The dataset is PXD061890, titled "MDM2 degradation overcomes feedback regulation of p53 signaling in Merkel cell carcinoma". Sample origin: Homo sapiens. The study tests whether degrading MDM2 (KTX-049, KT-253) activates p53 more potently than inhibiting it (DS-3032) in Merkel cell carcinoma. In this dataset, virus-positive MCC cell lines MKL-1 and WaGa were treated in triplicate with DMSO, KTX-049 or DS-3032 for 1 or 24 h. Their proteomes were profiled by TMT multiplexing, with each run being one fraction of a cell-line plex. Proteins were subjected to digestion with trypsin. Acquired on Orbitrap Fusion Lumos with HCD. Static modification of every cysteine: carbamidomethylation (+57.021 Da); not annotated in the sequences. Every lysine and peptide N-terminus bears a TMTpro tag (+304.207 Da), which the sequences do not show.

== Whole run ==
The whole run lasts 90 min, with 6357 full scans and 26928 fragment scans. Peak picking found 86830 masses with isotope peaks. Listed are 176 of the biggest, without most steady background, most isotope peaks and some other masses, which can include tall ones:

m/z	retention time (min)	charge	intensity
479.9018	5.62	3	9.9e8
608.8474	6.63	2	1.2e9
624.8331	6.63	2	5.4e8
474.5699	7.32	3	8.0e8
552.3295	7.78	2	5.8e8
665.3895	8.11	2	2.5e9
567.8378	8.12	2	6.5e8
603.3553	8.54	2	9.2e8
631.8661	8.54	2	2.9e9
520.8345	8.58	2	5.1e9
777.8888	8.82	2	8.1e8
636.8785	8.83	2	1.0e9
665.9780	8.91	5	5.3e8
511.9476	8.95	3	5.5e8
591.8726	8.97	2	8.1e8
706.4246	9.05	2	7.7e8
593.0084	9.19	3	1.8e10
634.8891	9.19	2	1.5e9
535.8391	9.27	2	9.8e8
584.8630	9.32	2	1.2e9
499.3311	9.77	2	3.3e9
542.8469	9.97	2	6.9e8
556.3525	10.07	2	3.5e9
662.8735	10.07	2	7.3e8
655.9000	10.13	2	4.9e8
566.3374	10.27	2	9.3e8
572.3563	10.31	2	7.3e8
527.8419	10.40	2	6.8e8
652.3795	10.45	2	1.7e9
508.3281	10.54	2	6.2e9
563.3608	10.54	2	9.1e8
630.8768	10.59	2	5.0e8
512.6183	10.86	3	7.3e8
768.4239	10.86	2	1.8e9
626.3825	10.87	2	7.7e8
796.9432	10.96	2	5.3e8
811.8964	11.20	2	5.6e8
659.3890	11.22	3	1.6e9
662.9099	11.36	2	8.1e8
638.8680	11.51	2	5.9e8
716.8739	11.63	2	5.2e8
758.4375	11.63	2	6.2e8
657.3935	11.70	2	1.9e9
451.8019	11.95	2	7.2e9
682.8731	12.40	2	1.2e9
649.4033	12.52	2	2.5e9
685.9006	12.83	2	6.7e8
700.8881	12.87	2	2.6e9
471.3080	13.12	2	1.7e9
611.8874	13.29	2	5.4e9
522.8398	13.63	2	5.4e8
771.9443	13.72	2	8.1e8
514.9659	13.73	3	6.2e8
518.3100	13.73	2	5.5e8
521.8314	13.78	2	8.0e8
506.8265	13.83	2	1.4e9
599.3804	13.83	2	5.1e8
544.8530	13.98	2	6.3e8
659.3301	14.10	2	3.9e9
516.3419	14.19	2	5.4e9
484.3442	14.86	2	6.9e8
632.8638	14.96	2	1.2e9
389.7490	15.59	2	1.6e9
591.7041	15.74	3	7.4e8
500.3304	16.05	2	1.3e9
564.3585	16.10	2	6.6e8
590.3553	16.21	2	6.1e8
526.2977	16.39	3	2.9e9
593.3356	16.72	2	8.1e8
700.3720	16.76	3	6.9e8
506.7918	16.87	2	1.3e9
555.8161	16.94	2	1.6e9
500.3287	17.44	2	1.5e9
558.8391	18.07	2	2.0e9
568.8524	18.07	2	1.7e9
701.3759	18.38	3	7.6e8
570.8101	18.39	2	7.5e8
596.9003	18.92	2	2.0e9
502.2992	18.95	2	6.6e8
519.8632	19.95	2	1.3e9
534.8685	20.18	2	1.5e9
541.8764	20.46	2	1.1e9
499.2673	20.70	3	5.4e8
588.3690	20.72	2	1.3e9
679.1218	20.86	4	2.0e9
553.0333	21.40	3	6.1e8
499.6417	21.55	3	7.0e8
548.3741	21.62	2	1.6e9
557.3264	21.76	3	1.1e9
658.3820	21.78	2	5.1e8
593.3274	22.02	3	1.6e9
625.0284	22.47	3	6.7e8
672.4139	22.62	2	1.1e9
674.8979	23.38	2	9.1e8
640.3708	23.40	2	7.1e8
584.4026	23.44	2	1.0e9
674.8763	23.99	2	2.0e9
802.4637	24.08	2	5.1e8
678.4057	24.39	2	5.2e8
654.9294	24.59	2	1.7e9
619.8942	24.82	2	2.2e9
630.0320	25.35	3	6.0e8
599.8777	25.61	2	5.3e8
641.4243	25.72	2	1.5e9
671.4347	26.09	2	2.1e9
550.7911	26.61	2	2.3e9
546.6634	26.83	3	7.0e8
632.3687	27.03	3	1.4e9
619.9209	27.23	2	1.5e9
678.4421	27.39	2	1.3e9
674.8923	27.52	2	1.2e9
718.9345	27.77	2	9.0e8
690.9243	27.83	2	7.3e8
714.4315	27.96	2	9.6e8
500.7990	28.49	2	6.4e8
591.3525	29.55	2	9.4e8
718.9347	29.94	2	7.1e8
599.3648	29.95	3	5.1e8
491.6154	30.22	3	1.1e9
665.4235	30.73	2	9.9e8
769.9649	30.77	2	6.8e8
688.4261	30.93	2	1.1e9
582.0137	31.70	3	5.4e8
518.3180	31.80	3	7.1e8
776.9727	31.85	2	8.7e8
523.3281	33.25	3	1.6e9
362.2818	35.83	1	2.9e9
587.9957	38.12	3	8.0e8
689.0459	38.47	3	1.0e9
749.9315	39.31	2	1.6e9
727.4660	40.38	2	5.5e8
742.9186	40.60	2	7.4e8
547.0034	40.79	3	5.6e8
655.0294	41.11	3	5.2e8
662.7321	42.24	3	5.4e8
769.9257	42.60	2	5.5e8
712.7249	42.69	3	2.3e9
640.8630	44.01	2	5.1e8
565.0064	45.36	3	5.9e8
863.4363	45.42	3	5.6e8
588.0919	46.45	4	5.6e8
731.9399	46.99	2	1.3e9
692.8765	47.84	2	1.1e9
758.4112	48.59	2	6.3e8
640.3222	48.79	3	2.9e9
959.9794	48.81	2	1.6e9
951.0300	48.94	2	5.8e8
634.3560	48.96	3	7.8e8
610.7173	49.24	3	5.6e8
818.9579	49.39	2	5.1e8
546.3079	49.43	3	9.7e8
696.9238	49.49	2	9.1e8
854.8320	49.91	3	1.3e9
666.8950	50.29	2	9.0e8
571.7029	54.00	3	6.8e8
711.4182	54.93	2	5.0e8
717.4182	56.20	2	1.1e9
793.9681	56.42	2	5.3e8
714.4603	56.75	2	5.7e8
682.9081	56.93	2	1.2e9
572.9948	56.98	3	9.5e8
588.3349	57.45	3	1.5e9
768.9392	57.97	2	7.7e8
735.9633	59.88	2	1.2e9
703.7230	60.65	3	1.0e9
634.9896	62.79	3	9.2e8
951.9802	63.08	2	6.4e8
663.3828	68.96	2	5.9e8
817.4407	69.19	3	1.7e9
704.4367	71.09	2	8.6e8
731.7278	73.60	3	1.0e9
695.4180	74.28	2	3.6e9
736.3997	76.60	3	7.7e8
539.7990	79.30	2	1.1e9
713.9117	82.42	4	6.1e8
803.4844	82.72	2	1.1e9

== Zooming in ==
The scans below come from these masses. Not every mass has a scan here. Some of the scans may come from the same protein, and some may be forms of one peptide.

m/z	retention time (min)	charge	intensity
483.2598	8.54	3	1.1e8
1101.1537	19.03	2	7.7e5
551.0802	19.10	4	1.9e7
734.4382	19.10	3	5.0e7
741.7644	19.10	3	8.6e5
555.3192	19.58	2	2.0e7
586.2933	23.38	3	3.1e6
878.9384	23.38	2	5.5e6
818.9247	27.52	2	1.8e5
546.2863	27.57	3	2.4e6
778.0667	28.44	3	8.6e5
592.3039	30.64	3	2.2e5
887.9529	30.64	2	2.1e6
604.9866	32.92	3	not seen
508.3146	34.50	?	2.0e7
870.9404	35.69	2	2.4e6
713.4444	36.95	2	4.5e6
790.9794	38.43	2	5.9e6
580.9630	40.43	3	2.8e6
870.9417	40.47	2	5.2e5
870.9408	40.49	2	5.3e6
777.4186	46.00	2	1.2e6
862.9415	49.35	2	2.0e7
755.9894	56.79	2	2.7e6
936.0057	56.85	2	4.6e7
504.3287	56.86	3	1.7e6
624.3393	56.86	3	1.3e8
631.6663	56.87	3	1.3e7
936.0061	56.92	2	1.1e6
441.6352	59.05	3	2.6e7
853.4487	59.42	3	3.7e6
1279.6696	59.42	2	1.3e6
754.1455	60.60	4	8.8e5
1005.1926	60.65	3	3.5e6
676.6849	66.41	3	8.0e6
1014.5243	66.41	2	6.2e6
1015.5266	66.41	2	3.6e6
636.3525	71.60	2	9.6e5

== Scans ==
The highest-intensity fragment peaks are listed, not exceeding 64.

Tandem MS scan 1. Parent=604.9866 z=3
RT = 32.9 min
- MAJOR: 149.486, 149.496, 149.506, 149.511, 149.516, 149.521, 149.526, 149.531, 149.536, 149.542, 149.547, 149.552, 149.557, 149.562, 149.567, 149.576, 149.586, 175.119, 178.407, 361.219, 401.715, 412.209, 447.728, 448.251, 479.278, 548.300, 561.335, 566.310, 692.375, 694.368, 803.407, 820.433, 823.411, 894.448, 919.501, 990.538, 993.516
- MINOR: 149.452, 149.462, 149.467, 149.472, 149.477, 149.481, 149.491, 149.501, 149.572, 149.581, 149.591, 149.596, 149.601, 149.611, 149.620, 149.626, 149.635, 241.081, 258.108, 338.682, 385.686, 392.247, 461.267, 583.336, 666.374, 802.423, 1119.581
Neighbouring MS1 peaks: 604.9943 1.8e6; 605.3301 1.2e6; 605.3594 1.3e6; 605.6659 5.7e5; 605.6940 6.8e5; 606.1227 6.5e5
First choice: SSSQEAVQMLSSVR
Confidence: 99%
Other contenders: -
From: Tetratricopeptide repeat protein 27 (TTC27, Q6P3X3)
Fragment ions: 175.12 -> y_1, 361.22 -> y_3, 392.25 -> b_1, 401.72 -> y_7-H2O²⁺, 448.25 -> y_4, 461.27 -> b_2-H2O, 479.28 -> b_2, 548.30 -> b_3-H2O, 561.34 -> y_5, 566.31 -> b_3, 666.37 -> a_4, 692.38 -> y_6, 694.37 -> b_4, 802.42 -> y_7-H2O, 803.41 -> y_7-NH3, 820.43 -> y_7, 823.41 -> b_5, 894.45 -> b_6, 919.50 -> y_8, 990.54 -> y_9, 993.52 -> b_7, 1119.58 -> y_10

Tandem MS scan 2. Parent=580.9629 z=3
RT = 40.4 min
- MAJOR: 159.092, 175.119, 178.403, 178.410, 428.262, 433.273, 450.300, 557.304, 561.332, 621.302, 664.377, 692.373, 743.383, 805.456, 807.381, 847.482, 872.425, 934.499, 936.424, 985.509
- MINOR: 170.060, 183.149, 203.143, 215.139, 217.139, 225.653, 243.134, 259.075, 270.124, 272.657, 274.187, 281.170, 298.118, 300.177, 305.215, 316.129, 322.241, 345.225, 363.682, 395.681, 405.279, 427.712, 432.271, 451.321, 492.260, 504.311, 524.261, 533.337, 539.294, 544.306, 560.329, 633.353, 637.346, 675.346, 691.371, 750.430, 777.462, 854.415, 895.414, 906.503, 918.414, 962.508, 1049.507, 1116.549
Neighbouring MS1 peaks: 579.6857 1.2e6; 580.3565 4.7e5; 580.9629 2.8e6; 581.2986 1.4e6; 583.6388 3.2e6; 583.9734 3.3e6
First choice: QQMLEWEM(+15.99)AVR
Confidence: 99%
Other contenders: -
From: Spectrin beta chain, non-erythrocytic 2 (SPTBN2, O15020)
Fragment ions: 159.09 -> Imm-W, 175.12 -> y_1, 215.14 -> int(LE-CO), 243.13 -> int(LE), 274.19 -> y_2, 298.12 -> int(EW-H2O), 305.22 -> whole tag, 316.13 -> int(EW), 345.23 -> y_3, 395.68 -> y_6-NH3²⁺, 405.28 -> a_1, 428.26 -> y_4-CH4SO, 433.27 -> b_1, 492.26 -> y_4, 533.34 -> a_2, 544.31 -> b_2-NH3, 557.30 -> y_5-CH4SO, 561.33 -> b_2, 621.30 -> y_5, 664.38 -> a_3, 675.35 -> b_3-NH3, 692.37 -> b_3, 743.38 -> y_6-CH4SO, 777.46 -> a_4, 805.46 -> b_4, 807.38 -> y_6, 872.43 -> y_7-CH4SO, 906.50 -> a_5, 918.41 -> y_7-H2O, 934.50 -> b_5, 936.42 -> y_7, 985.51 -> y_8-CH4SO, 1049.51 -> y_8, 1116.55 -> y_9-CH4SO

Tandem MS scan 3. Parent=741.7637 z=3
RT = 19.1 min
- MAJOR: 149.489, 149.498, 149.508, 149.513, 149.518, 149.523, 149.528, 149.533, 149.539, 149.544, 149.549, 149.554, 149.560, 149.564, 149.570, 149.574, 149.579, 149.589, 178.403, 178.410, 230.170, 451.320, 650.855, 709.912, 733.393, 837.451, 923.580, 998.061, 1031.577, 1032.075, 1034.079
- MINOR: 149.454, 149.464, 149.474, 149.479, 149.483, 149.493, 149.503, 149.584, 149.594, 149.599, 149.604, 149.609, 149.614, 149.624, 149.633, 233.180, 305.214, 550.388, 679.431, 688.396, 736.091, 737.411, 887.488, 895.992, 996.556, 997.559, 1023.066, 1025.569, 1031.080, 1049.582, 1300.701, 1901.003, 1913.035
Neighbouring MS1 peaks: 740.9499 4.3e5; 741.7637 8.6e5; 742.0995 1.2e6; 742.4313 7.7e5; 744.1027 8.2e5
First choice: AKDELSAQAEVK + a sodium ion in place of a proton (+21.982 Da) (site open)
Confidence: 40%
Other contenders: -
From: Spectrin beta chain, non-erythrocytic 2 (SPTBN2, O15020), if the peptide is right
Fragment ions: 305.21 -> whole tag, 451.32 -> y_1, 550.39 -> y_2, 650.86 -> y_9²⁺, 679.43 -> y_3, 736.09 -> precursor-NH3³⁺, 737.41 -> b_8²⁺, 837.45 -> b_10²⁺, 923.58 -> b_3, 1300.70 -> y_9

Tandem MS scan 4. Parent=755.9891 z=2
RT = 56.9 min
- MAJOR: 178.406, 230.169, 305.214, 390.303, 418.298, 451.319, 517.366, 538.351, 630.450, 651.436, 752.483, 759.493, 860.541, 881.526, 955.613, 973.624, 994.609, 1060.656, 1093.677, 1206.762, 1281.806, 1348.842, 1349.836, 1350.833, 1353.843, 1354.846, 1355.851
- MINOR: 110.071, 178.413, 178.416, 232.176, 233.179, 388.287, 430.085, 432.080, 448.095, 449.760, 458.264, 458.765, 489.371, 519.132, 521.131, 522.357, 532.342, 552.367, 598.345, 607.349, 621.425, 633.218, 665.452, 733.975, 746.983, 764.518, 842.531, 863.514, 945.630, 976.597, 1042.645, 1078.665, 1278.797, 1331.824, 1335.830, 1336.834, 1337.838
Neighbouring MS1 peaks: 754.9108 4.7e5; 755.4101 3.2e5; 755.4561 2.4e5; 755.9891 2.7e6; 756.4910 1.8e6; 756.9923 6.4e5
First choice: LVLETLSK
Confidence: 99%
Other contenders: -
From: AT-rich interactive domain-containing protein 1A (ARID1A, O14497)
Fragment ions: 305.21 -> whole tag, 390.30 -> a_1, 418.30 -> b_1, 451.32 -> y_1, 489.37 -> a_2, 517.37 -> b_2, 538.35 -> y_2, 630.45 -> b_3, 651.44 -> y_3, 746.98 -> precursor-H2O²⁺, 752.48 -> y_4, 759.49 -> b_4, 842.53 -> b_5-H2O, 860.54 -> b_5, 863.51 -> y_5-H2O, 881.53 -> y_5, 945.63 -> a_6, 955.61 -> b_6-H2O, 973.62 -> b_6, 976.60 -> y_6-H2O, 994.61 -> y_6, 1042.65 -> b_7-H2O, 1060.66 -> b_7, 1093.68 -> y_7

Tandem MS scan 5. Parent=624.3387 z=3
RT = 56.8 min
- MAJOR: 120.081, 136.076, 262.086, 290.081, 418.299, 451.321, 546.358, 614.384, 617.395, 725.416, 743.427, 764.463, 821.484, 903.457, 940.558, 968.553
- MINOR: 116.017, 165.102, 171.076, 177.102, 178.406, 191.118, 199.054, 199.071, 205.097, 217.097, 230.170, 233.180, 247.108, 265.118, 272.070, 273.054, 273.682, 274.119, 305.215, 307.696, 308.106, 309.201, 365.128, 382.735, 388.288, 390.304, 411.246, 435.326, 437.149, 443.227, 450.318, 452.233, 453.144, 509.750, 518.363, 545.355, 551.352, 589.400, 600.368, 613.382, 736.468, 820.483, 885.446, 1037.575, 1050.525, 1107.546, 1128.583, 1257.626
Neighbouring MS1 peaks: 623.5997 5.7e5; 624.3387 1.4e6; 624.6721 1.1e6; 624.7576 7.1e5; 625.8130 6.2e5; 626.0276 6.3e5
First choice: LQAFGFCEYK
Confidence: 99%
Other contenders: -
From: RNA-binding protein 25 (RBM25, P49756)
Fragment ions: 120.08 -> Imm-F, 136.08 -> Imm-Y, 177.10 -> int(FG-CO), 205.10 -> int(FG), 262.09 -> int(CE-CO), 272.07 -> int(CE-H2O), 290.08 -> int(CE), 305.22 -> whole tag, 307.70 -> y_2²⁺, 308.11 -> int(FC), 365.13 -> int(GFC), 390.30 -> a_1, 418.30 -> b_1, 437.15 -> int(FCE), 443.23 -> y_4-H2O²⁺, 451.32 -> y_1, 452.23 -> y_4²⁺, 453.14 -> int(CEY), 518.36 -> a_2, 546.36 -> b_2, 589.40 -> a_3, 600.37 -> b_3-NH3, 614.38 -> y_2, 617.40 -> b_3, 725.42 -> y_3-H2O, 736.47 -> a_4, 743.43 -> y_3, 764.46 -> b_4, 821.48 -> b_5, 885.45 -> y_4-H2O, 903.46 -> y_4, 940.56 -> a_6, 968.55 -> b_6, 1050.53 -> y_5, 1107.55 -> y_6, 1128.58 -> b_7, 1257.63 -> b_8

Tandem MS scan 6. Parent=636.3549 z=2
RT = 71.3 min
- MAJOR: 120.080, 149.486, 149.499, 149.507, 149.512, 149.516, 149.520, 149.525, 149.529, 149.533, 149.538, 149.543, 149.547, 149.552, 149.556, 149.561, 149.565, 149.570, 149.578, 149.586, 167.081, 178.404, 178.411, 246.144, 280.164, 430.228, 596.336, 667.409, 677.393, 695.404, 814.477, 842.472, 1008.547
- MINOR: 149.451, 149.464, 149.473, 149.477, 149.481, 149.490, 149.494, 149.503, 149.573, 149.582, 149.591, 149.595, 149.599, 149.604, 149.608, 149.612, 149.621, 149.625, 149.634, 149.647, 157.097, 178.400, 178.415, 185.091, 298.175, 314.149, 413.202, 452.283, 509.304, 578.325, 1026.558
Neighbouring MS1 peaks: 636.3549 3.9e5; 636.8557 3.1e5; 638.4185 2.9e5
First choice: unidentified

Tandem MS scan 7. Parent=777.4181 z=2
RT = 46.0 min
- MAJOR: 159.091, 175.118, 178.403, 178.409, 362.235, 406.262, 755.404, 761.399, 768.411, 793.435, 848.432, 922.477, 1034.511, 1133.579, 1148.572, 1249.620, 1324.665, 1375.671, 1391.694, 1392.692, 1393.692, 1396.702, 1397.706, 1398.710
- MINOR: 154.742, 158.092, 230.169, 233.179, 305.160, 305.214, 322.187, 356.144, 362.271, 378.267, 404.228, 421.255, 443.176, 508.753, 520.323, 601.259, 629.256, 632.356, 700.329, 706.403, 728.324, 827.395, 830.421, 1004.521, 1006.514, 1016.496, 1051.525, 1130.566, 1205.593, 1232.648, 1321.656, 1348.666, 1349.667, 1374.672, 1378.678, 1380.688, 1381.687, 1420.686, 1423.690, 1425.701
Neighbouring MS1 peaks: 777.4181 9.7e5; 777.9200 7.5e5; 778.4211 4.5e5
First choice: TPEESWVVFR
Confidence: 99%
Other contenders: -
From: Sorting nexin-16 (SNX16, P57768)
Fragment ions: 158.09 -> y_1-NH3, 159.09 -> Imm-W, 175.12 -> y_1, 305.16 -> y_2-NH3, 305.21 -> whole tag, 322.19 -> y_2, 356.14 -> int(PEE), 378.27 -> a_1, 404.23 -> y_3-NH3, 406.26 -> b_1, 421.26 -> y_3, 443.18 -> int(PEES), 520.32 -> y_4, 629.26 -> int(PEESW), 632.36 -> b_3, 706.40 -> y_5, 728.32 -> int(PEESWV), 761.40 -> b_4, 768.41 -> precursor-H2O²⁺, 793.44 -> y_6, 830.42 -> b_5-H2O, 848.43 -> b_5, 922.48 -> y_7, 1006.51 -> a_6, 1016.50 -> b_6-H2O, 1034.51 -> b_6, 1051.53 -> y_8, 1130.57 -> y_9-H2O, 1133.58 -> b_7, 1148.57 -> y_9, 1232.65 -> b_8

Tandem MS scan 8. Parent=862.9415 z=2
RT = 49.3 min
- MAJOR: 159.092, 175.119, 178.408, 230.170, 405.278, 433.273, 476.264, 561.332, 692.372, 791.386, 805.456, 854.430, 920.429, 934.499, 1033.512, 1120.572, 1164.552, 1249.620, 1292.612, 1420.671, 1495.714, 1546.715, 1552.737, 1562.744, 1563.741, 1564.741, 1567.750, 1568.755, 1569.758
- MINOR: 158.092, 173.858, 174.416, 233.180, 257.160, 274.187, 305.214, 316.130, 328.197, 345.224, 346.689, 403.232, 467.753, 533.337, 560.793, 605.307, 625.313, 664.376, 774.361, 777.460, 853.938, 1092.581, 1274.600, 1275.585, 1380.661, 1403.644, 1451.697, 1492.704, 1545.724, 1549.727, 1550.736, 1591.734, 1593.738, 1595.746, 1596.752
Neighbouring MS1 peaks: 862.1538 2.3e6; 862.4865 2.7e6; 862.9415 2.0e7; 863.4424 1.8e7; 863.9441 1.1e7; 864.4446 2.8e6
Relative to scan 2, the neutral mass is about 16.00 Da lighter. Shared peaks include scan 2's b_1, b_2, b_3, b_4, b_5, y_1, y_2 and y_3. Shifted by that mass: scan 2's y_4 to 476.26, y_5 to 605.31, y_6 to 791.39, y_7 to 920.43, y_8 to 1033.51.
First choice: QQMLEWEMAVR
Confidence: 99%
Other contenders: -
From: Spectrin beta chain, non-erythrocytic 2 (SPTBN2, O15020)
Fragment ions: 158.09 -> y_1-NH3, 159.09 -> Imm-W, 175.12 -> y_1, 257.16 -> y_2-NH3, 274.19 -> y_2, 305.21 -> whole tag, 316.13 -> int(EW), 328.20 -> y_3-NH3, 345.22 -> y_3, 405.28 -> a_1, 433.27 -> b_1, 476.26 -> y_4, 533.34 -> a_2, 561.33 -> b_2, 605.31 -> y_5, 664.38 -> a_3, 692.37 -> b_3, 774.36 -> y_6-NH3, 777.46 -> a_4, 791.39 -> y_6, 805.46 -> b_4, 853.94 -> precursor-H2O²⁺, 854.43 -> precursor-NH3²⁺, 920.43 -> y_7, 934.50 -> b_5, 1033.51 -> y_8, 1092.58 -> a_6, 1120.57 -> b_6, 1164.55 -> y_9, 1249.62 -> b_7, 1274.60 -> y_10-H2O, 1275.59 -> y_10-NH3, 1292.61 -> y_10, 1380.66 -> b_8, 1451.70 -> b_9

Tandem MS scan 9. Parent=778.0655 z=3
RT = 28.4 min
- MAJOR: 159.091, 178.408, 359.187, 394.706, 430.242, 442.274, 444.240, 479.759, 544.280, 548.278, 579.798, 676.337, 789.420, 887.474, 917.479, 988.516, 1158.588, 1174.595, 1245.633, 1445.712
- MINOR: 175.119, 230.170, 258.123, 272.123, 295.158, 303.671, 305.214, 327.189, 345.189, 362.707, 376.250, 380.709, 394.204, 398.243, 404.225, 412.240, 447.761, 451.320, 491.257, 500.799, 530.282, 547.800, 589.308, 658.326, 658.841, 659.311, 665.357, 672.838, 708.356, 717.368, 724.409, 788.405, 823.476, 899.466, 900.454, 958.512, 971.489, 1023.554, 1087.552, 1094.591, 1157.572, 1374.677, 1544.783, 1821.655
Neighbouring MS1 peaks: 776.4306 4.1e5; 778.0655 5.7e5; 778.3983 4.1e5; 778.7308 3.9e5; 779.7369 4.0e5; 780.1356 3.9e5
First choice: HM(+15.99)QAVAEAWAQLQGSSAAR
Confidence: 99%
Other contenders: -
From: Spectrin beta chain, non-erythrocytic 2 (SPTBN2, O15020)
Fragment ions: 159.09 -> Imm-W, 175.12 -> y_1, 258.12 -> int(AW), 272.12 -> int(AEA), 295.16 -> b_2²⁺, 305.21 -> whole tag, 359.19 -> b_3²⁺, 394.71 -> b_4²⁺, 404.23 -> y_4, 442.27 -> b_1, 444.24 -> b_5²⁺, 479.76 -> b_6²⁺, 491.26 -> y_5, 544.28 -> b_7²⁺, 548.28 -> y_6, 579.80 -> b_8²⁺, 589.31 -> b_2, 658.33 -> y_7-H2O, 659.31 -> y_7-NH3, 672.84 -> b_9²⁺, 676.34 -> y_7, 708.36 -> b_10²⁺, 717.37 -> b_3, 724.41 -> b_4-CH4SO, 788.41 -> b_4, 789.42 -> y_8, 823.48 -> b_5-CH4SO, 887.47 -> b_5, 899.47 -> y_9-H2O, 900.45 -> y_9-NH3, 917.48 -> y_9, 958.51 -> b_6, 971.49 -> y_10-NH3, 988.52 -> y_10, 1023.55 -> b_7-CH4SO, 1087.55 -> b_7, 1094.59 -> b_8-CH4SO, 1157.57 -> y_11-NH3, 1158.59 -> b_8, 1174.60 -> y_11, 1245.63 -> y_12, 1374.68 -> y_13, 1445.71 -> y_14, 1544.78 -> y_15

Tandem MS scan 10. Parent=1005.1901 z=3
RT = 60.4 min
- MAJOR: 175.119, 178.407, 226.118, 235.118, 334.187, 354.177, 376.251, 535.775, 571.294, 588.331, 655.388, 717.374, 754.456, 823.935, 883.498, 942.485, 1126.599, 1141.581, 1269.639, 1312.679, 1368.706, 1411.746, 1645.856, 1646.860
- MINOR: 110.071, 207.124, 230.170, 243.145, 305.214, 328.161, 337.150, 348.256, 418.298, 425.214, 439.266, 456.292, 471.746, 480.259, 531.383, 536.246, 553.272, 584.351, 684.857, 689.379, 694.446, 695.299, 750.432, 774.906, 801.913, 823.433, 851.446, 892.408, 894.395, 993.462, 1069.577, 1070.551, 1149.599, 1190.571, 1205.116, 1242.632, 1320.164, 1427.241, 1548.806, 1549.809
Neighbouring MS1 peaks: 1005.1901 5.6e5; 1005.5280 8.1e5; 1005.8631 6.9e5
First choice: APDEPQQAQVPHVWGWEVAGAPALR
Confidence: 99%
Other contenders: -
From: Mitotic interactor and substrate of PLK1 (MISP, Q8IVT2)
Fragment ions: 110.07 -> Imm-H, 175.12 -> y_1, 207.12 -> int(PH-CO), 226.12 -> int(PQ), 235.12 -> int(PH), 305.21 -> whole tag, 328.16 -> int(QQA), 334.19 -> int(VPH), 348.26 -> a_1, 354.18 -> int(PQQ), 376.25 -> b_1, 425.21 -> int(PQQA), 439.27 -> y_4-NH3, 456.29 -> y_4, 553.27 -> int(PQQAQ), 584.35 -> y_6, 588.33 -> b_3, 655.39 -> y_7, 689.38 -> a_4, 695.30 -> int(PDEPQQ), 717.37 -> b_4, 754.46 -> y_8, 774.91 -> y_14²⁺, 801.91 -> b_12²⁺, 823.43 -> y_15²⁺, 823.94 -> y_15²⁺ iso1, 851.45 -> b_13²⁺, 883.50 -> y_9, 942.49 -> b_6, 1069.58 -> y_10, 1070.55 -> b_7, 1126.60 -> y_11, 1141.58 -> b_8, 1205.12 -> y_22-NH3²⁺, 1269.64 -> b_9, 1312.68 -> y_12, 1368.71 -> b_10, 1411.75 -> y_13, 1548.81 -> y_14, 1549.81 -> y_14 iso1, 1645.86 -> y_15, 1646.86 -> y_15 iso1

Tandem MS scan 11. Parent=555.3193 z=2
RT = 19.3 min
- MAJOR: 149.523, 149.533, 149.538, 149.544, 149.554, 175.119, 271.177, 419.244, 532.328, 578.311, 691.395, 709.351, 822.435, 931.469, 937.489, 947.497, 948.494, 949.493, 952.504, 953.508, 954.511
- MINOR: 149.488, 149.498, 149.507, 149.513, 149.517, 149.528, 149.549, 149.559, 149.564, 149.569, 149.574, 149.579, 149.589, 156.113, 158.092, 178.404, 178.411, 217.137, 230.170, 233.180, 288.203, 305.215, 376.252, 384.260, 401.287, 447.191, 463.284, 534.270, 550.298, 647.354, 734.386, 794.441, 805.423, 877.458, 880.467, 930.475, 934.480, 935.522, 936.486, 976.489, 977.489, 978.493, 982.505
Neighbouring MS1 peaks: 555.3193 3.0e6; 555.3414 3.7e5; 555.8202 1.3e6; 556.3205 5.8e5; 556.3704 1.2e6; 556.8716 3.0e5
First choice: ASDMLIR
Confidence: 99%
Other contenders: -
From: RNA-binding protein 25 (RBM25, P49756)
Fragment ions: 158.09 -> y_1-NH3, 175.12 -> y_1, 271.18 -> y_2-NH3, 288.20 -> y_2, 305.22 -> whole tag, 376.25 -> b_1, 384.26 -> y_3-NH3, 401.29 -> y_3, 447.19 -> int(SDML), 463.28 -> b_2, 532.33 -> y_4, 578.31 -> b_3, 647.35 -> y_5, 709.35 -> b_4, 734.39 -> y_6, 794.44 -> a_5, 822.44 -> b_5, 935.52 -> b_6

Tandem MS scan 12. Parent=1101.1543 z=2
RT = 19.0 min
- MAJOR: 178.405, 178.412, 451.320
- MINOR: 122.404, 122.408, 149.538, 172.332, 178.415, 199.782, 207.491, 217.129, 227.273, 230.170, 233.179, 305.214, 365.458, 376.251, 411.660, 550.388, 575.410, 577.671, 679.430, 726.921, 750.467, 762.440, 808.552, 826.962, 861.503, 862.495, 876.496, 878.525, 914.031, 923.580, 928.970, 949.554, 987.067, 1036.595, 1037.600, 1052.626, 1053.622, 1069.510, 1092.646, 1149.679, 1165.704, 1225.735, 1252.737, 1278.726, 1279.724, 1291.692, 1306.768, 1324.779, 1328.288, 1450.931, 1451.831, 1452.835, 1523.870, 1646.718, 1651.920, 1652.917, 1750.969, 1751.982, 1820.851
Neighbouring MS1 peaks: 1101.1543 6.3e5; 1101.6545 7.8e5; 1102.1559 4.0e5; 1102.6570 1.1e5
First choice: AKDELSAQAEVK
Confidence: 99%
Other contenders: -
From: Spectrin beta chain, non-erythrocytic 2 (SPTBN2, O15020)
Fragment ions: 305.21 -> whole tag, 376.25 -> b_1, 451.32 -> y_1, 550.39 -> y_2, 679.43 -> y_3, 750.47 -> y_4, 808.55 -> b_2, 861.50 -> y_5-NH3, 878.53 -> y_5, 923.58 -> b_3, 949.55 -> y_6, 1036.60 -> y_7, 1037.60 -> y_7 iso1, 1052.63 -> b_4, 1092.65 -> precursor-NH3²⁺, 1149.68 -> y_8, 1165.70 -> b_5, 1252.74 -> b_6, 1278.73 -> y_9, 1451.83 -> b_8, 1651.92 -> b_10, 1750.97 -> b_11

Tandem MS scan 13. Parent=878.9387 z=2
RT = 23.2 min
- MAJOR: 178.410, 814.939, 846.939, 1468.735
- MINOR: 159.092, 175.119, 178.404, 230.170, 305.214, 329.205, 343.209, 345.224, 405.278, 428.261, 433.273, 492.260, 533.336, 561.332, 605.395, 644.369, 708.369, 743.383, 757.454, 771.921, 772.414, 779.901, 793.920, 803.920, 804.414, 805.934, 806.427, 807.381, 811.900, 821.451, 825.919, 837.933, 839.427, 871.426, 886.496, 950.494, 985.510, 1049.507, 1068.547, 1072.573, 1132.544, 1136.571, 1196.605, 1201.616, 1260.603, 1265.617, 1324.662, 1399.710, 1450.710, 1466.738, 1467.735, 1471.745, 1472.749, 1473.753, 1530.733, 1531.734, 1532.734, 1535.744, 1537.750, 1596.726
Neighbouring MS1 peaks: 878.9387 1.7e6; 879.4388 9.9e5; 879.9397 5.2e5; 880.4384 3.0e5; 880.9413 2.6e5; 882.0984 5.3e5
Relative to scan 2, this peptide measures about 16.00 Da heavier. Shared peaks include scan 2's b_1, b_2, y_1, y_3, y_4, y_6 and y_8. Shifted by that mass: that scan's b_3 to 708.37, b_4 to 821.45, b_5 to 950.49.
First choice: QQM(+15.99)LEWEM(+15.99)AVR
Confidence: 90%
Other contenders: -
From: Spectrin beta chain, non-erythrocytic 2 (SPTBN2, O15020)
Fragment ions: 159.09 -> Imm-W, 175.12 -> y_1, 305.21 -> whole tag, 345.22 -> y_3, 405.28 -> a_1, 428.26 -> y_4-CH4SO, 433.27 -> b_1, 492.26 -> y_4, 533.34 -> a_2, 561.33 -> b_2, 644.37 -> b_3-CH4SO, 708.37 -> b_3, 743.38 -> y_6-CH4SO, 757.45 -> b_4-CH4SO, 807.38 -> y_6, 821.45 -> b_4, 846.94 -> precursor-CH4SO²⁺, 886.50 -> b_5-CH4SO, 950.49 -> b_5, 985.51 -> y_8-CH4SO, 1049.51 -> y_8, 1072.57 -> b_6-CH4SO, 1132.54 -> y_9-CH4SO, 1136.57 -> b_6, 1201.62 -> b_7-CH4SO, 1260.60 -> y_10-CH4SO, 1265.62 -> b_7

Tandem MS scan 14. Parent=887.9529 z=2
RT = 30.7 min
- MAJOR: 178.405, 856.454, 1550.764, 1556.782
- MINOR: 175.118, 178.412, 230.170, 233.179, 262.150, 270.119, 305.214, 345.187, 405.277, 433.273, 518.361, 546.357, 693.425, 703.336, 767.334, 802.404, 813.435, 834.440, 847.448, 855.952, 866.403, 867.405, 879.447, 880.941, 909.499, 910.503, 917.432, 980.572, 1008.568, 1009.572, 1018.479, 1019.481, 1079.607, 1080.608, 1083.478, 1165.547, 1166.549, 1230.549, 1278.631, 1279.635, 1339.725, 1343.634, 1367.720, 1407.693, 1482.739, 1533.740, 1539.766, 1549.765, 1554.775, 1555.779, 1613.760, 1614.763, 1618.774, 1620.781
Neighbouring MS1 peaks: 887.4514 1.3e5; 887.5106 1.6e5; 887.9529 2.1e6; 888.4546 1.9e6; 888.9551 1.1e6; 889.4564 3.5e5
First choice: QLFTDVATGEM(+15.99)SR
Confidence: 90%
Other contenders: -
From: Tetratricopeptide repeat protein 27 (TTC27, Q6P3X3)
Fragment ions: 175.12 -> y_1, 262.15 -> y_2, 305.21 -> whole tag, 345.19 -> y_3-CH4SO, 405.28 -> a_1, 433.27 -> b_1, 518.36 -> a_2, 546.36 -> b_2, 693.43 -> b_3, 703.34 -> y_7-CH4SO, 767.33 -> y_7, 802.40 -> y_8-CH4SO, 855.95 -> precursor-CH4SO²⁺, 866.40 -> y_8, 909.50 -> b_5, 910.50 -> b_5 iso1, 917.43 -> y_9-CH4SO, 980.57 -> a_6, 1008.57 -> b_6, 1009.57 -> b_6 iso1, 1018.48 -> y_10-CH4SO, 1079.61 -> b_7, 1165.55 -> y_11-CH4SO, 1278.63 -> y_12-CH4SO

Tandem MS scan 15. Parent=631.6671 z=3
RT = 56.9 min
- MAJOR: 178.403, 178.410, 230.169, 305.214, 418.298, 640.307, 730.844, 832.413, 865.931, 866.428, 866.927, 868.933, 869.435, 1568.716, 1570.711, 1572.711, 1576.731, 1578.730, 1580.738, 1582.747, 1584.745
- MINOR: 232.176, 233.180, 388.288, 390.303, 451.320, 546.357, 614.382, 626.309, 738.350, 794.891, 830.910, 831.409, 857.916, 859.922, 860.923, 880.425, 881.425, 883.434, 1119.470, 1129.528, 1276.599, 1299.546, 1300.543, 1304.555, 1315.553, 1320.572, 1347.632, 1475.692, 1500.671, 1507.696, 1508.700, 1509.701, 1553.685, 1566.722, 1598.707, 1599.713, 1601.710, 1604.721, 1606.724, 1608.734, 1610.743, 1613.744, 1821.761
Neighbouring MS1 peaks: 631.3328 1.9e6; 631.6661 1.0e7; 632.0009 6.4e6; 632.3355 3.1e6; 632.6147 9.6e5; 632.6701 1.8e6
First choice: LQAFGFCEYK plus a sodium ion in place of a proton (+21.982 Da), site not determined
Confidence: 40%
Other contenders: -
From: RNA-binding protein 25 (RBM25, P49756), if the peptide is right
Fragment ions: 305.21 -> whole tag, 390.30 -> a_1, 418.30 -> b_1, 451.32 -> y_1, 546.36 -> b_2, 614.38 -> y_2, 738.35 -> y_9²⁺, 1129.53 -> y_6, 1276.60 -> y_7, 1347.63 -> y_8, 1475.69 -> y_9

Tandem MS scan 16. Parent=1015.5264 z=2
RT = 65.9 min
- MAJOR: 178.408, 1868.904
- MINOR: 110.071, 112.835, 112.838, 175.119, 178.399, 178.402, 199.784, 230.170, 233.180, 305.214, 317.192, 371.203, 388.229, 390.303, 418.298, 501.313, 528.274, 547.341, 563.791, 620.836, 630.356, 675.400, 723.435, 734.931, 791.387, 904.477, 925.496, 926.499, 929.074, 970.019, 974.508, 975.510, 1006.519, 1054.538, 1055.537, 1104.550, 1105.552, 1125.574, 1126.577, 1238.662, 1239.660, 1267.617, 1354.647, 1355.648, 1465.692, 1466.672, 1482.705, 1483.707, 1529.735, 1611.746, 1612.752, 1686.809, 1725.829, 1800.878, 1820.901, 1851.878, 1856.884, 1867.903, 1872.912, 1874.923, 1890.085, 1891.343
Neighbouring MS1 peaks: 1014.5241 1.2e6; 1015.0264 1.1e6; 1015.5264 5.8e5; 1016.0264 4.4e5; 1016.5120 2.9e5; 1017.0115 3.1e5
First choice: LEQSYEALCELAAAR with an M+2 precursor
Confidence: 99%
Other contenders: -
From: Spectrin beta chain, non-erythrocytic 2 (SPTBN2, O15020)
Fragment ions: 175.12 -> y_1, 305.21 -> whole tag, 317.19 -> y_3, 371.20 -> y_4-NH3, 388.23 -> y_4, 390.30 -> a_1, 418.30 -> b_1, 501.31 -> y_5, 547.34 -> b_2, 630.36 -> y_6, 675.40 -> b_3, 925.50 -> b_5, 926.50 -> b_5 iso1, 974.51 -> y_9, 975.51 -> y_9 iso1, 1054.54 -> b_6, 1055.54 -> b_6 iso1, 1125.57 -> b_7, 1126.58 -> b_7 iso1, 1238.66 -> b_8, 1239.66 -> b_8 iso1

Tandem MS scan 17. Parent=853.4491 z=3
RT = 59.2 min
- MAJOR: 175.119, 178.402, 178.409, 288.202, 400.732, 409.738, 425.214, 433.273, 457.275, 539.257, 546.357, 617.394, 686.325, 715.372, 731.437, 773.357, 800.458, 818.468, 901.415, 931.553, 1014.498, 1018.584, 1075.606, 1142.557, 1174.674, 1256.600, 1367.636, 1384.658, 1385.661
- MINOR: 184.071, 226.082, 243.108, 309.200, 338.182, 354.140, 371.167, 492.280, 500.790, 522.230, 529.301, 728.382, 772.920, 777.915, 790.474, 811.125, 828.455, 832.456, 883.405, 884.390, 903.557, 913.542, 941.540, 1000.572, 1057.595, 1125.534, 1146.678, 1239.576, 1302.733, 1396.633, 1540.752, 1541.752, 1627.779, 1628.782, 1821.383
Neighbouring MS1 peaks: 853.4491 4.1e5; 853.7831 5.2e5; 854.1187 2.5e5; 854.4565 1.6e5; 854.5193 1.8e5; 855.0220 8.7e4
First choice: QLANSLSGVQNQLQSFNSYR
Confidence: 99%
Other contenders: -
From: Spectrin beta chain, non-erythrocytic 2 (SPTBN2, O15020)
Fragment ions: 175.12 -> y_1, 243.11 -> int(QN), 338.18 -> y_2, 371.17 -> int(QNQ), 425.21 -> y_3, 433.27 -> b_1, 522.23 -> y_4-NH3, 539.26 -> y_4, 546.36 -> b_2, 617.39 -> b_3, 686.33 -> y_5, 731.44 -> b_4, 773.36 -> y_6, 790.47 -> a_5, 800.46 -> b_5-H2O, 818.47 -> b_5, 883.41 -> y_7-H2O, 884.39 -> y_7-NH3, 901.42 -> y_7, 903.56 -> a_6, 913.54 -> b_6-H2O, 931.55 -> b_6, 1000.57 -> b_7-H2O, 1014.50 -> y_8, 1018.58 -> b_7, 1057.60 -> b_8-H2O, 1075.61 -> b_8, 1125.53 -> y_9-NH3, 1142.56 -> y_9, 1146.68 -> a_9, 1174.67 -> b_9, 1239.58 -> y_10-NH3, 1256.60 -> y_10, 1302.73 -> b_10, 1367.64 -> y_11-NH3, 1384.66 -> y_11, 1385.66 -> y_11 iso1, 1540.75 -> y_13, 1541.75 -> y_13 iso1, 1627.78 -> y_14, 1628.78 -> y_14 iso1

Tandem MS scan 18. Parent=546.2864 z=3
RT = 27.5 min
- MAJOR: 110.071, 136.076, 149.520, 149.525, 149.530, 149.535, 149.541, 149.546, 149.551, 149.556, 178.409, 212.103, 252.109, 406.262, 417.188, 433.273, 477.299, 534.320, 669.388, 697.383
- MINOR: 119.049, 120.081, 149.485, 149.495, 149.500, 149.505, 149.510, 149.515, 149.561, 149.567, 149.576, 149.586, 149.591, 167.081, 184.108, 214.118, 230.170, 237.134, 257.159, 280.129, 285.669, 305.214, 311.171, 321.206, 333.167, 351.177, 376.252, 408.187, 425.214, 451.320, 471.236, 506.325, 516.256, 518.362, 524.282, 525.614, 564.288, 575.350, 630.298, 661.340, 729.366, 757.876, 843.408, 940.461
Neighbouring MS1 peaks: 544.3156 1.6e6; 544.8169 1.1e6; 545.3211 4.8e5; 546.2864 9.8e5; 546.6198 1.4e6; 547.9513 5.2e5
First choice: TAGYPNVNVHNF
Confidence: 99%
Other contenders: -
From: Spectrin beta chain, non-erythrocytic 2 (SPTBN2, O15020)
Fragment ions: 110.07 -> Imm-H, 120.08 -> Imm-F, 136.08 -> Imm-Y, 184.11 -> int(PN-CO), 212.10 -> int(PN), 214.12 -> int(NV), 237.13 -> int(VH), 252.11 -> int(HN), 280.13 -> y_2, 305.21 -> whole tag, 311.17 -> int(PNV), 351.18 -> int(NVH), 406.26 -> b_1, 417.19 -> y_3, 425.21 -> int(PNVN), 477.30 -> b_2, 506.33 -> a_3, 516.26 -> y_4, 524.28 -> int(PNVNV), 534.32 -> b_3, 630.30 -> y_5, 661.34 -> int(PNVNVH), 669.39 -> a_4, 697.38 -> b_4, 729.37 -> y_6, 843.41 -> y_7, 940.46 -> y_8

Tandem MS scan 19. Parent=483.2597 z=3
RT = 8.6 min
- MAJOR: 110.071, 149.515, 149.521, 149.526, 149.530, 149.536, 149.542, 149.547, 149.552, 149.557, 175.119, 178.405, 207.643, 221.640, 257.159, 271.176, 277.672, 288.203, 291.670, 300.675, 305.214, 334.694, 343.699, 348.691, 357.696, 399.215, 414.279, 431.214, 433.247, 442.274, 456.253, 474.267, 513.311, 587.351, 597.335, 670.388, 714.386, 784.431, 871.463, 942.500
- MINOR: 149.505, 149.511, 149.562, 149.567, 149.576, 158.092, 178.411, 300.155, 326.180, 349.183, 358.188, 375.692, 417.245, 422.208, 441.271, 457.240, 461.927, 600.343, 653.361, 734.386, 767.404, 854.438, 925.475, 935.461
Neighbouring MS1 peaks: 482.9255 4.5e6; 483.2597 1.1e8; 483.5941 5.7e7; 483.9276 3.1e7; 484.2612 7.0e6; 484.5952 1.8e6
First choice: HASNM(+15.99)LGELR
Confidence: 99%
Other contenders: -
From: Vacuolar protein sorting-associated protein 35 (VPS35, Q96QK1)
Fragment ions: 110.07 -> Imm-H, 158.09 -> y_1-NH3, 175.12 -> y_1, 221.64 -> b_1²⁺, 257.16 -> b_2²⁺, 271.18 -> y_2-NH3, 288.20 -> y_2, 291.67 -> b_3-H2O²⁺, 300.16 -> int(LGE), 300.68 -> b_3²⁺, 305.21 -> whole tag, 348.69 -> b_4-H2O²⁺, 349.18 -> b_4-NH3²⁺, 357.70 -> b_4²⁺, 414.28 -> a_1, 417.25 -> y_3, 422.21 -> b_5-H2O²⁺, 431.21 -> b_5²⁺, 442.27 -> b_1, 456.25 -> y_4-H2O, 457.24 -> y_4-NH3, 461.93 -> precursor-CH4SO³⁺, 474.27 -> y_4, 513.31 -> b_2, 587.35 -> y_5, 600.34 -> b_3, 670.39 -> y_6-CH4SO, 714.39 -> b_4, 734.39 -> y_6, 784.43 -> y_7-CH4SO, 871.46 -> y_8-CH4SO, 935.46 -> y_8, 942.50 -> y_9-CH4SO

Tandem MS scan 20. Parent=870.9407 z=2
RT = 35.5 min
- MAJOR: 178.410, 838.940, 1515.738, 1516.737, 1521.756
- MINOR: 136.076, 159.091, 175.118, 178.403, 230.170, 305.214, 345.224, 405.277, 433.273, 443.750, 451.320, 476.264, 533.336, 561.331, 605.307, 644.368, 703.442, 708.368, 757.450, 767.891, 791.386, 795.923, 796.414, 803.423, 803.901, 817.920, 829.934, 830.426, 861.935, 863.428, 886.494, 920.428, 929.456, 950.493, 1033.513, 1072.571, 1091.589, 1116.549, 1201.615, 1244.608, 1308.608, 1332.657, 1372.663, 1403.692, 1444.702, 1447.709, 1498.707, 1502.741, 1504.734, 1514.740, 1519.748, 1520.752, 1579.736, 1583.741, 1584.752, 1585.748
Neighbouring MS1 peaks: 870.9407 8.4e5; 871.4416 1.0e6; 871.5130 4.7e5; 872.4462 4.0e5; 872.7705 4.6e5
Same neutral mass as scan 2, in a different charge state, but 5 min earlier. A modification may sit on another residue here, which would move the fragments between the two sites. The peaks in common include scan 2's b_1, b_2, y_1 and y_3.
First choice: QQM(+15.99)LEWEMAVR
Confidence: 99%
Other contenders: -
From: Spectrin beta chain, non-erythrocytic 2 (SPTBN2, O15020)
Fragment ions: 159.09 -> Imm-W, 175.12 -> y_1, 305.21 -> whole tag, 345.22 -> y_3, 405.28 -> a_1, 433.27 -> b_1, 476.26 -> y_4, 533.34 -> a_2, 561.33 -> b_2, 605.31 -> y_5, 644.37 -> b_3-CH4SO, 708.37 -> b_3, 757.45 -> b_4-CH4SO, 791.39 -> y_6, 838.94 -> precursor-CH4SO²⁺, 861.94 -> precursor-H2O²⁺, 886.49 -> b_5-CH4SO, 920.43 -> y_7, 950.49 -> b_5, 1033.51 -> y_8, 1072.57 -> b_6-CH4SO, 1116.55 -> y_9-CH4SO, 1201.62 -> b_7-CH4SO, 1244.61 -> y_10-CH4SO, 1308.61 -> y_10, 1332.66 -> b_8-CH4SO, 1403.69 -> b_9-CH4SO

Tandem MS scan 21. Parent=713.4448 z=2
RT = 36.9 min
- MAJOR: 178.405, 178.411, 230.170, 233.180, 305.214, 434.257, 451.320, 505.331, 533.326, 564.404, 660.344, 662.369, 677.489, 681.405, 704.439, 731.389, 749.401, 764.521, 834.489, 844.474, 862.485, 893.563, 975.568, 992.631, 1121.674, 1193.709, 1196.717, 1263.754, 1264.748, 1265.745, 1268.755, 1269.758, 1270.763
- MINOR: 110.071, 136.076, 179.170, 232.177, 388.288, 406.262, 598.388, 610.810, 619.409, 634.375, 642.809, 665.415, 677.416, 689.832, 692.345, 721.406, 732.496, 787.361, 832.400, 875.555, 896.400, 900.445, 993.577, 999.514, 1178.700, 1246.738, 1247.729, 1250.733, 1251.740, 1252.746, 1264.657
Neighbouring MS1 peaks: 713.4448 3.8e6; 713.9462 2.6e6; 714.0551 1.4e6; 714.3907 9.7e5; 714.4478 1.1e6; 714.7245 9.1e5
First choice: EVESLIK
Confidence: 80%
Other contenders: EVESILK, probability 20%
I/L variants: identical fragment masses.
From: Spectrin beta chain, non-erythrocytic 2 (SPTBN2, O15020) (or a close relative)
Fragment ions under the best match: 305.21 -> whole tag, 406.26 -> a_1, 434.26 -> b_1, 451.32 -> y_1, 505.33 -> a_2, 533.33 -> b_2, 564.40 -> y_2, 634.38 -> a_3, 662.37 -> b_3, 677.49 -> y_3, 704.44 -> precursor-H2O²⁺, 721.41 -> a_4, 731.39 -> b_4-H2O, 749.40 -> b_4, 764.52 -> y_4, 834.49 -> a_5, 844.47 -> b_5-H2O, 862.49 -> b_5, 875.56 -> y_5-H2O, 893.56 -> y_5, 975.57 -> b_6, 992.63 -> y_6

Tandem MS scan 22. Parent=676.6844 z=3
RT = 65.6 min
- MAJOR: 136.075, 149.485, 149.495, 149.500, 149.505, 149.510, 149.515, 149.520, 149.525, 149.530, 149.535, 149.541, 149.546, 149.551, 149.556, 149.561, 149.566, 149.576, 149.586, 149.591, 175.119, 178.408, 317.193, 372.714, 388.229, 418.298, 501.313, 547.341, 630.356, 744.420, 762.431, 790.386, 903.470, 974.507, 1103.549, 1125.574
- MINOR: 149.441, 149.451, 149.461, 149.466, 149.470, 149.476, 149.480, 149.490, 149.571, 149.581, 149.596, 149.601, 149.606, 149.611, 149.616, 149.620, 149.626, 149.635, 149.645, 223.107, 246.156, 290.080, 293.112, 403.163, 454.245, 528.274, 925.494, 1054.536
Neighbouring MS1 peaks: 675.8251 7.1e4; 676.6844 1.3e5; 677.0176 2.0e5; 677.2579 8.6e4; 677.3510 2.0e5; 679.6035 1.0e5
First choice: LEQSYEALCELAAAR
Confidence: 99%
Other contenders: -
From: Spectrin beta chain, non-erythrocytic 2 (SPTBN2, O15020)
Fragment ions: 136.08 -> Imm-Y, 175.12 -> y_1, 246.16 -> y_2, 317.19 -> y_3, 388.23 -> y_4, 403.16 -> int(LCE), 418.30 -> b_1, 501.31 -> y_5, 547.34 -> b_2, 630.36 -> y_6, 744.42 -> b_4-H2O, 762.43 -> b_4, 790.39 -> y_7, 903.47 -> y_8, 925.49 -> b_5, 974.51 -> y_9, 1054.54 -> b_6, 1103.55 -> y_10, 1125.57 -> b_7

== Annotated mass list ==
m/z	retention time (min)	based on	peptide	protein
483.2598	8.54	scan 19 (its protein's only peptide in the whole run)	HASNM(+15.99)LGELR	VPS35 (rests on one peptide)
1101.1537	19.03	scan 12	AKDELSAQAEVK	SPTBN2
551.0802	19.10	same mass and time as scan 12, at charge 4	AKDELSAQAEVK	SPTBN2
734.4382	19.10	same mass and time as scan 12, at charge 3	AKDELSAQAEVK	SPTBN2
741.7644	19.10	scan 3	AKDELSAQAEVK, carrying a sodium ion in place of a proton (+21.982 Da) at an undetermined site (only a guess)	SPTBN2, if the peptide is right
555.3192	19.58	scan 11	ASDMLIR	RBM25
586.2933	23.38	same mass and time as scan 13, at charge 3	QQM(+15.99)LEWEM(+15.99)AVR	SPTBN2
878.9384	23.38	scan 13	QQM(+15.99)LEWEM(+15.99)AVR	SPTBN2
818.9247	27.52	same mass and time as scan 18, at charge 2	TAGYPNVNVHNF	SPTBN2
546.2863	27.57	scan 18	TAGYPNVNVHNF	SPTBN2
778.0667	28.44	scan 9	HM(+15.99)QAVAEAWAQLQGSSAAR	SPTBN2
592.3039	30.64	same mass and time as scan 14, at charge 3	QLFTDVATGEM(+15.99)SR	TTC27
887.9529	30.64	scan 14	QLFTDVATGEM(+15.99)SR	TTC27
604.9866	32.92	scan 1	SSSQEAVQMLSSVR	TTC27
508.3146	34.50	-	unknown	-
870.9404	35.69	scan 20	QQM(+15.99)LEWEMAVR	SPTBN2
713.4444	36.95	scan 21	EVESLIK (I or L uncertain)	SPTBN2 (or a close relative)
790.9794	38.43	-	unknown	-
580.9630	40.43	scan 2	QQMLEWEM(+15.99)AVR	SPTBN2
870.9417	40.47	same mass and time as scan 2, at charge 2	QQMLEWEM(+15.99)AVR	SPTBN2
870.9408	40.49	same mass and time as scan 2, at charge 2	QQMLEWEM(+15.99)AVR	SPTBN2
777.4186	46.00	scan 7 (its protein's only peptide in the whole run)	TPEESWVVFR	SNX16 (rests on one peptide)
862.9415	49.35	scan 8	QQMLEWEMAVR	SPTBN2
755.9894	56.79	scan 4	LVLETLSK	ARID1A
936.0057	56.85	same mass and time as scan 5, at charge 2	LQAFGFCEYK	RBM25
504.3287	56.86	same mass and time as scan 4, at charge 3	LVLETLSK	ARID1A
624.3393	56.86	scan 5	LQAFGFCEYK	RBM25
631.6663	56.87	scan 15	LQAFGFCEYK + a sodium ion in place of a proton (+21.982 Da) (site open) (only a guess)	RBM25, if the peptide is right
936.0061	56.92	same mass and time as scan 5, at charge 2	LQAFGFCEYK	RBM25
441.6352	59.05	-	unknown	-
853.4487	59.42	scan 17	QLANSLSGVQNQLQSFNSYR	SPTBN2
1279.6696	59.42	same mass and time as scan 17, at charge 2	QLANSLSGVQNQLQSFNSYR	SPTBN2
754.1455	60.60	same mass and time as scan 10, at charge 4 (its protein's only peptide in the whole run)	APDEPQQAQVPHVWGWEVAGAPALR	MISP (rests on one peptide)
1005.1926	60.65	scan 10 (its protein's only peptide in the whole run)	APDEPQQAQVPHVWGWEVAGAPALR	MISP (rests on one peptide)
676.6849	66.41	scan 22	LEQSYEALCELAAAR	SPTBN2
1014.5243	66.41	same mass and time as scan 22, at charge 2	LEQSYEALCELAAAR	SPTBN2
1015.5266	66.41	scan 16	LEQSYEALCELAAAR with an M+2 precursor	SPTBN2
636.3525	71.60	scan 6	unknown	-

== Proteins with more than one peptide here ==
- Scans 1 and 14: 2 peptides of Tetratricopeptide repeat protein 27 (TTC27, Q6P3X3). These scans cover residues 779-792 and 804-816 of its 843 residues.
- Scans 2, 8, 9, 12, 13, 16, 17, 18, 20, 21 and 22: 7 peptides of Spectrin beta chain, non-erythrocytic 2 (SPTBN2, O15020). These scans cover residues 190-201, 332-351, 619-633, 1425-1435, 1617-1628, 1881-1899 and 2047-2053 of its 2390 residues. 1 of the peptides could also come from a close relative. Scan 3 may belong here too.
- Scans 5 and 11: 2 peptides of RNA-binding protein 25 (RBM25, P49756). These scans cover residues 98-104 and 126-135 of its 843 residues. Scan 15 may belong here too.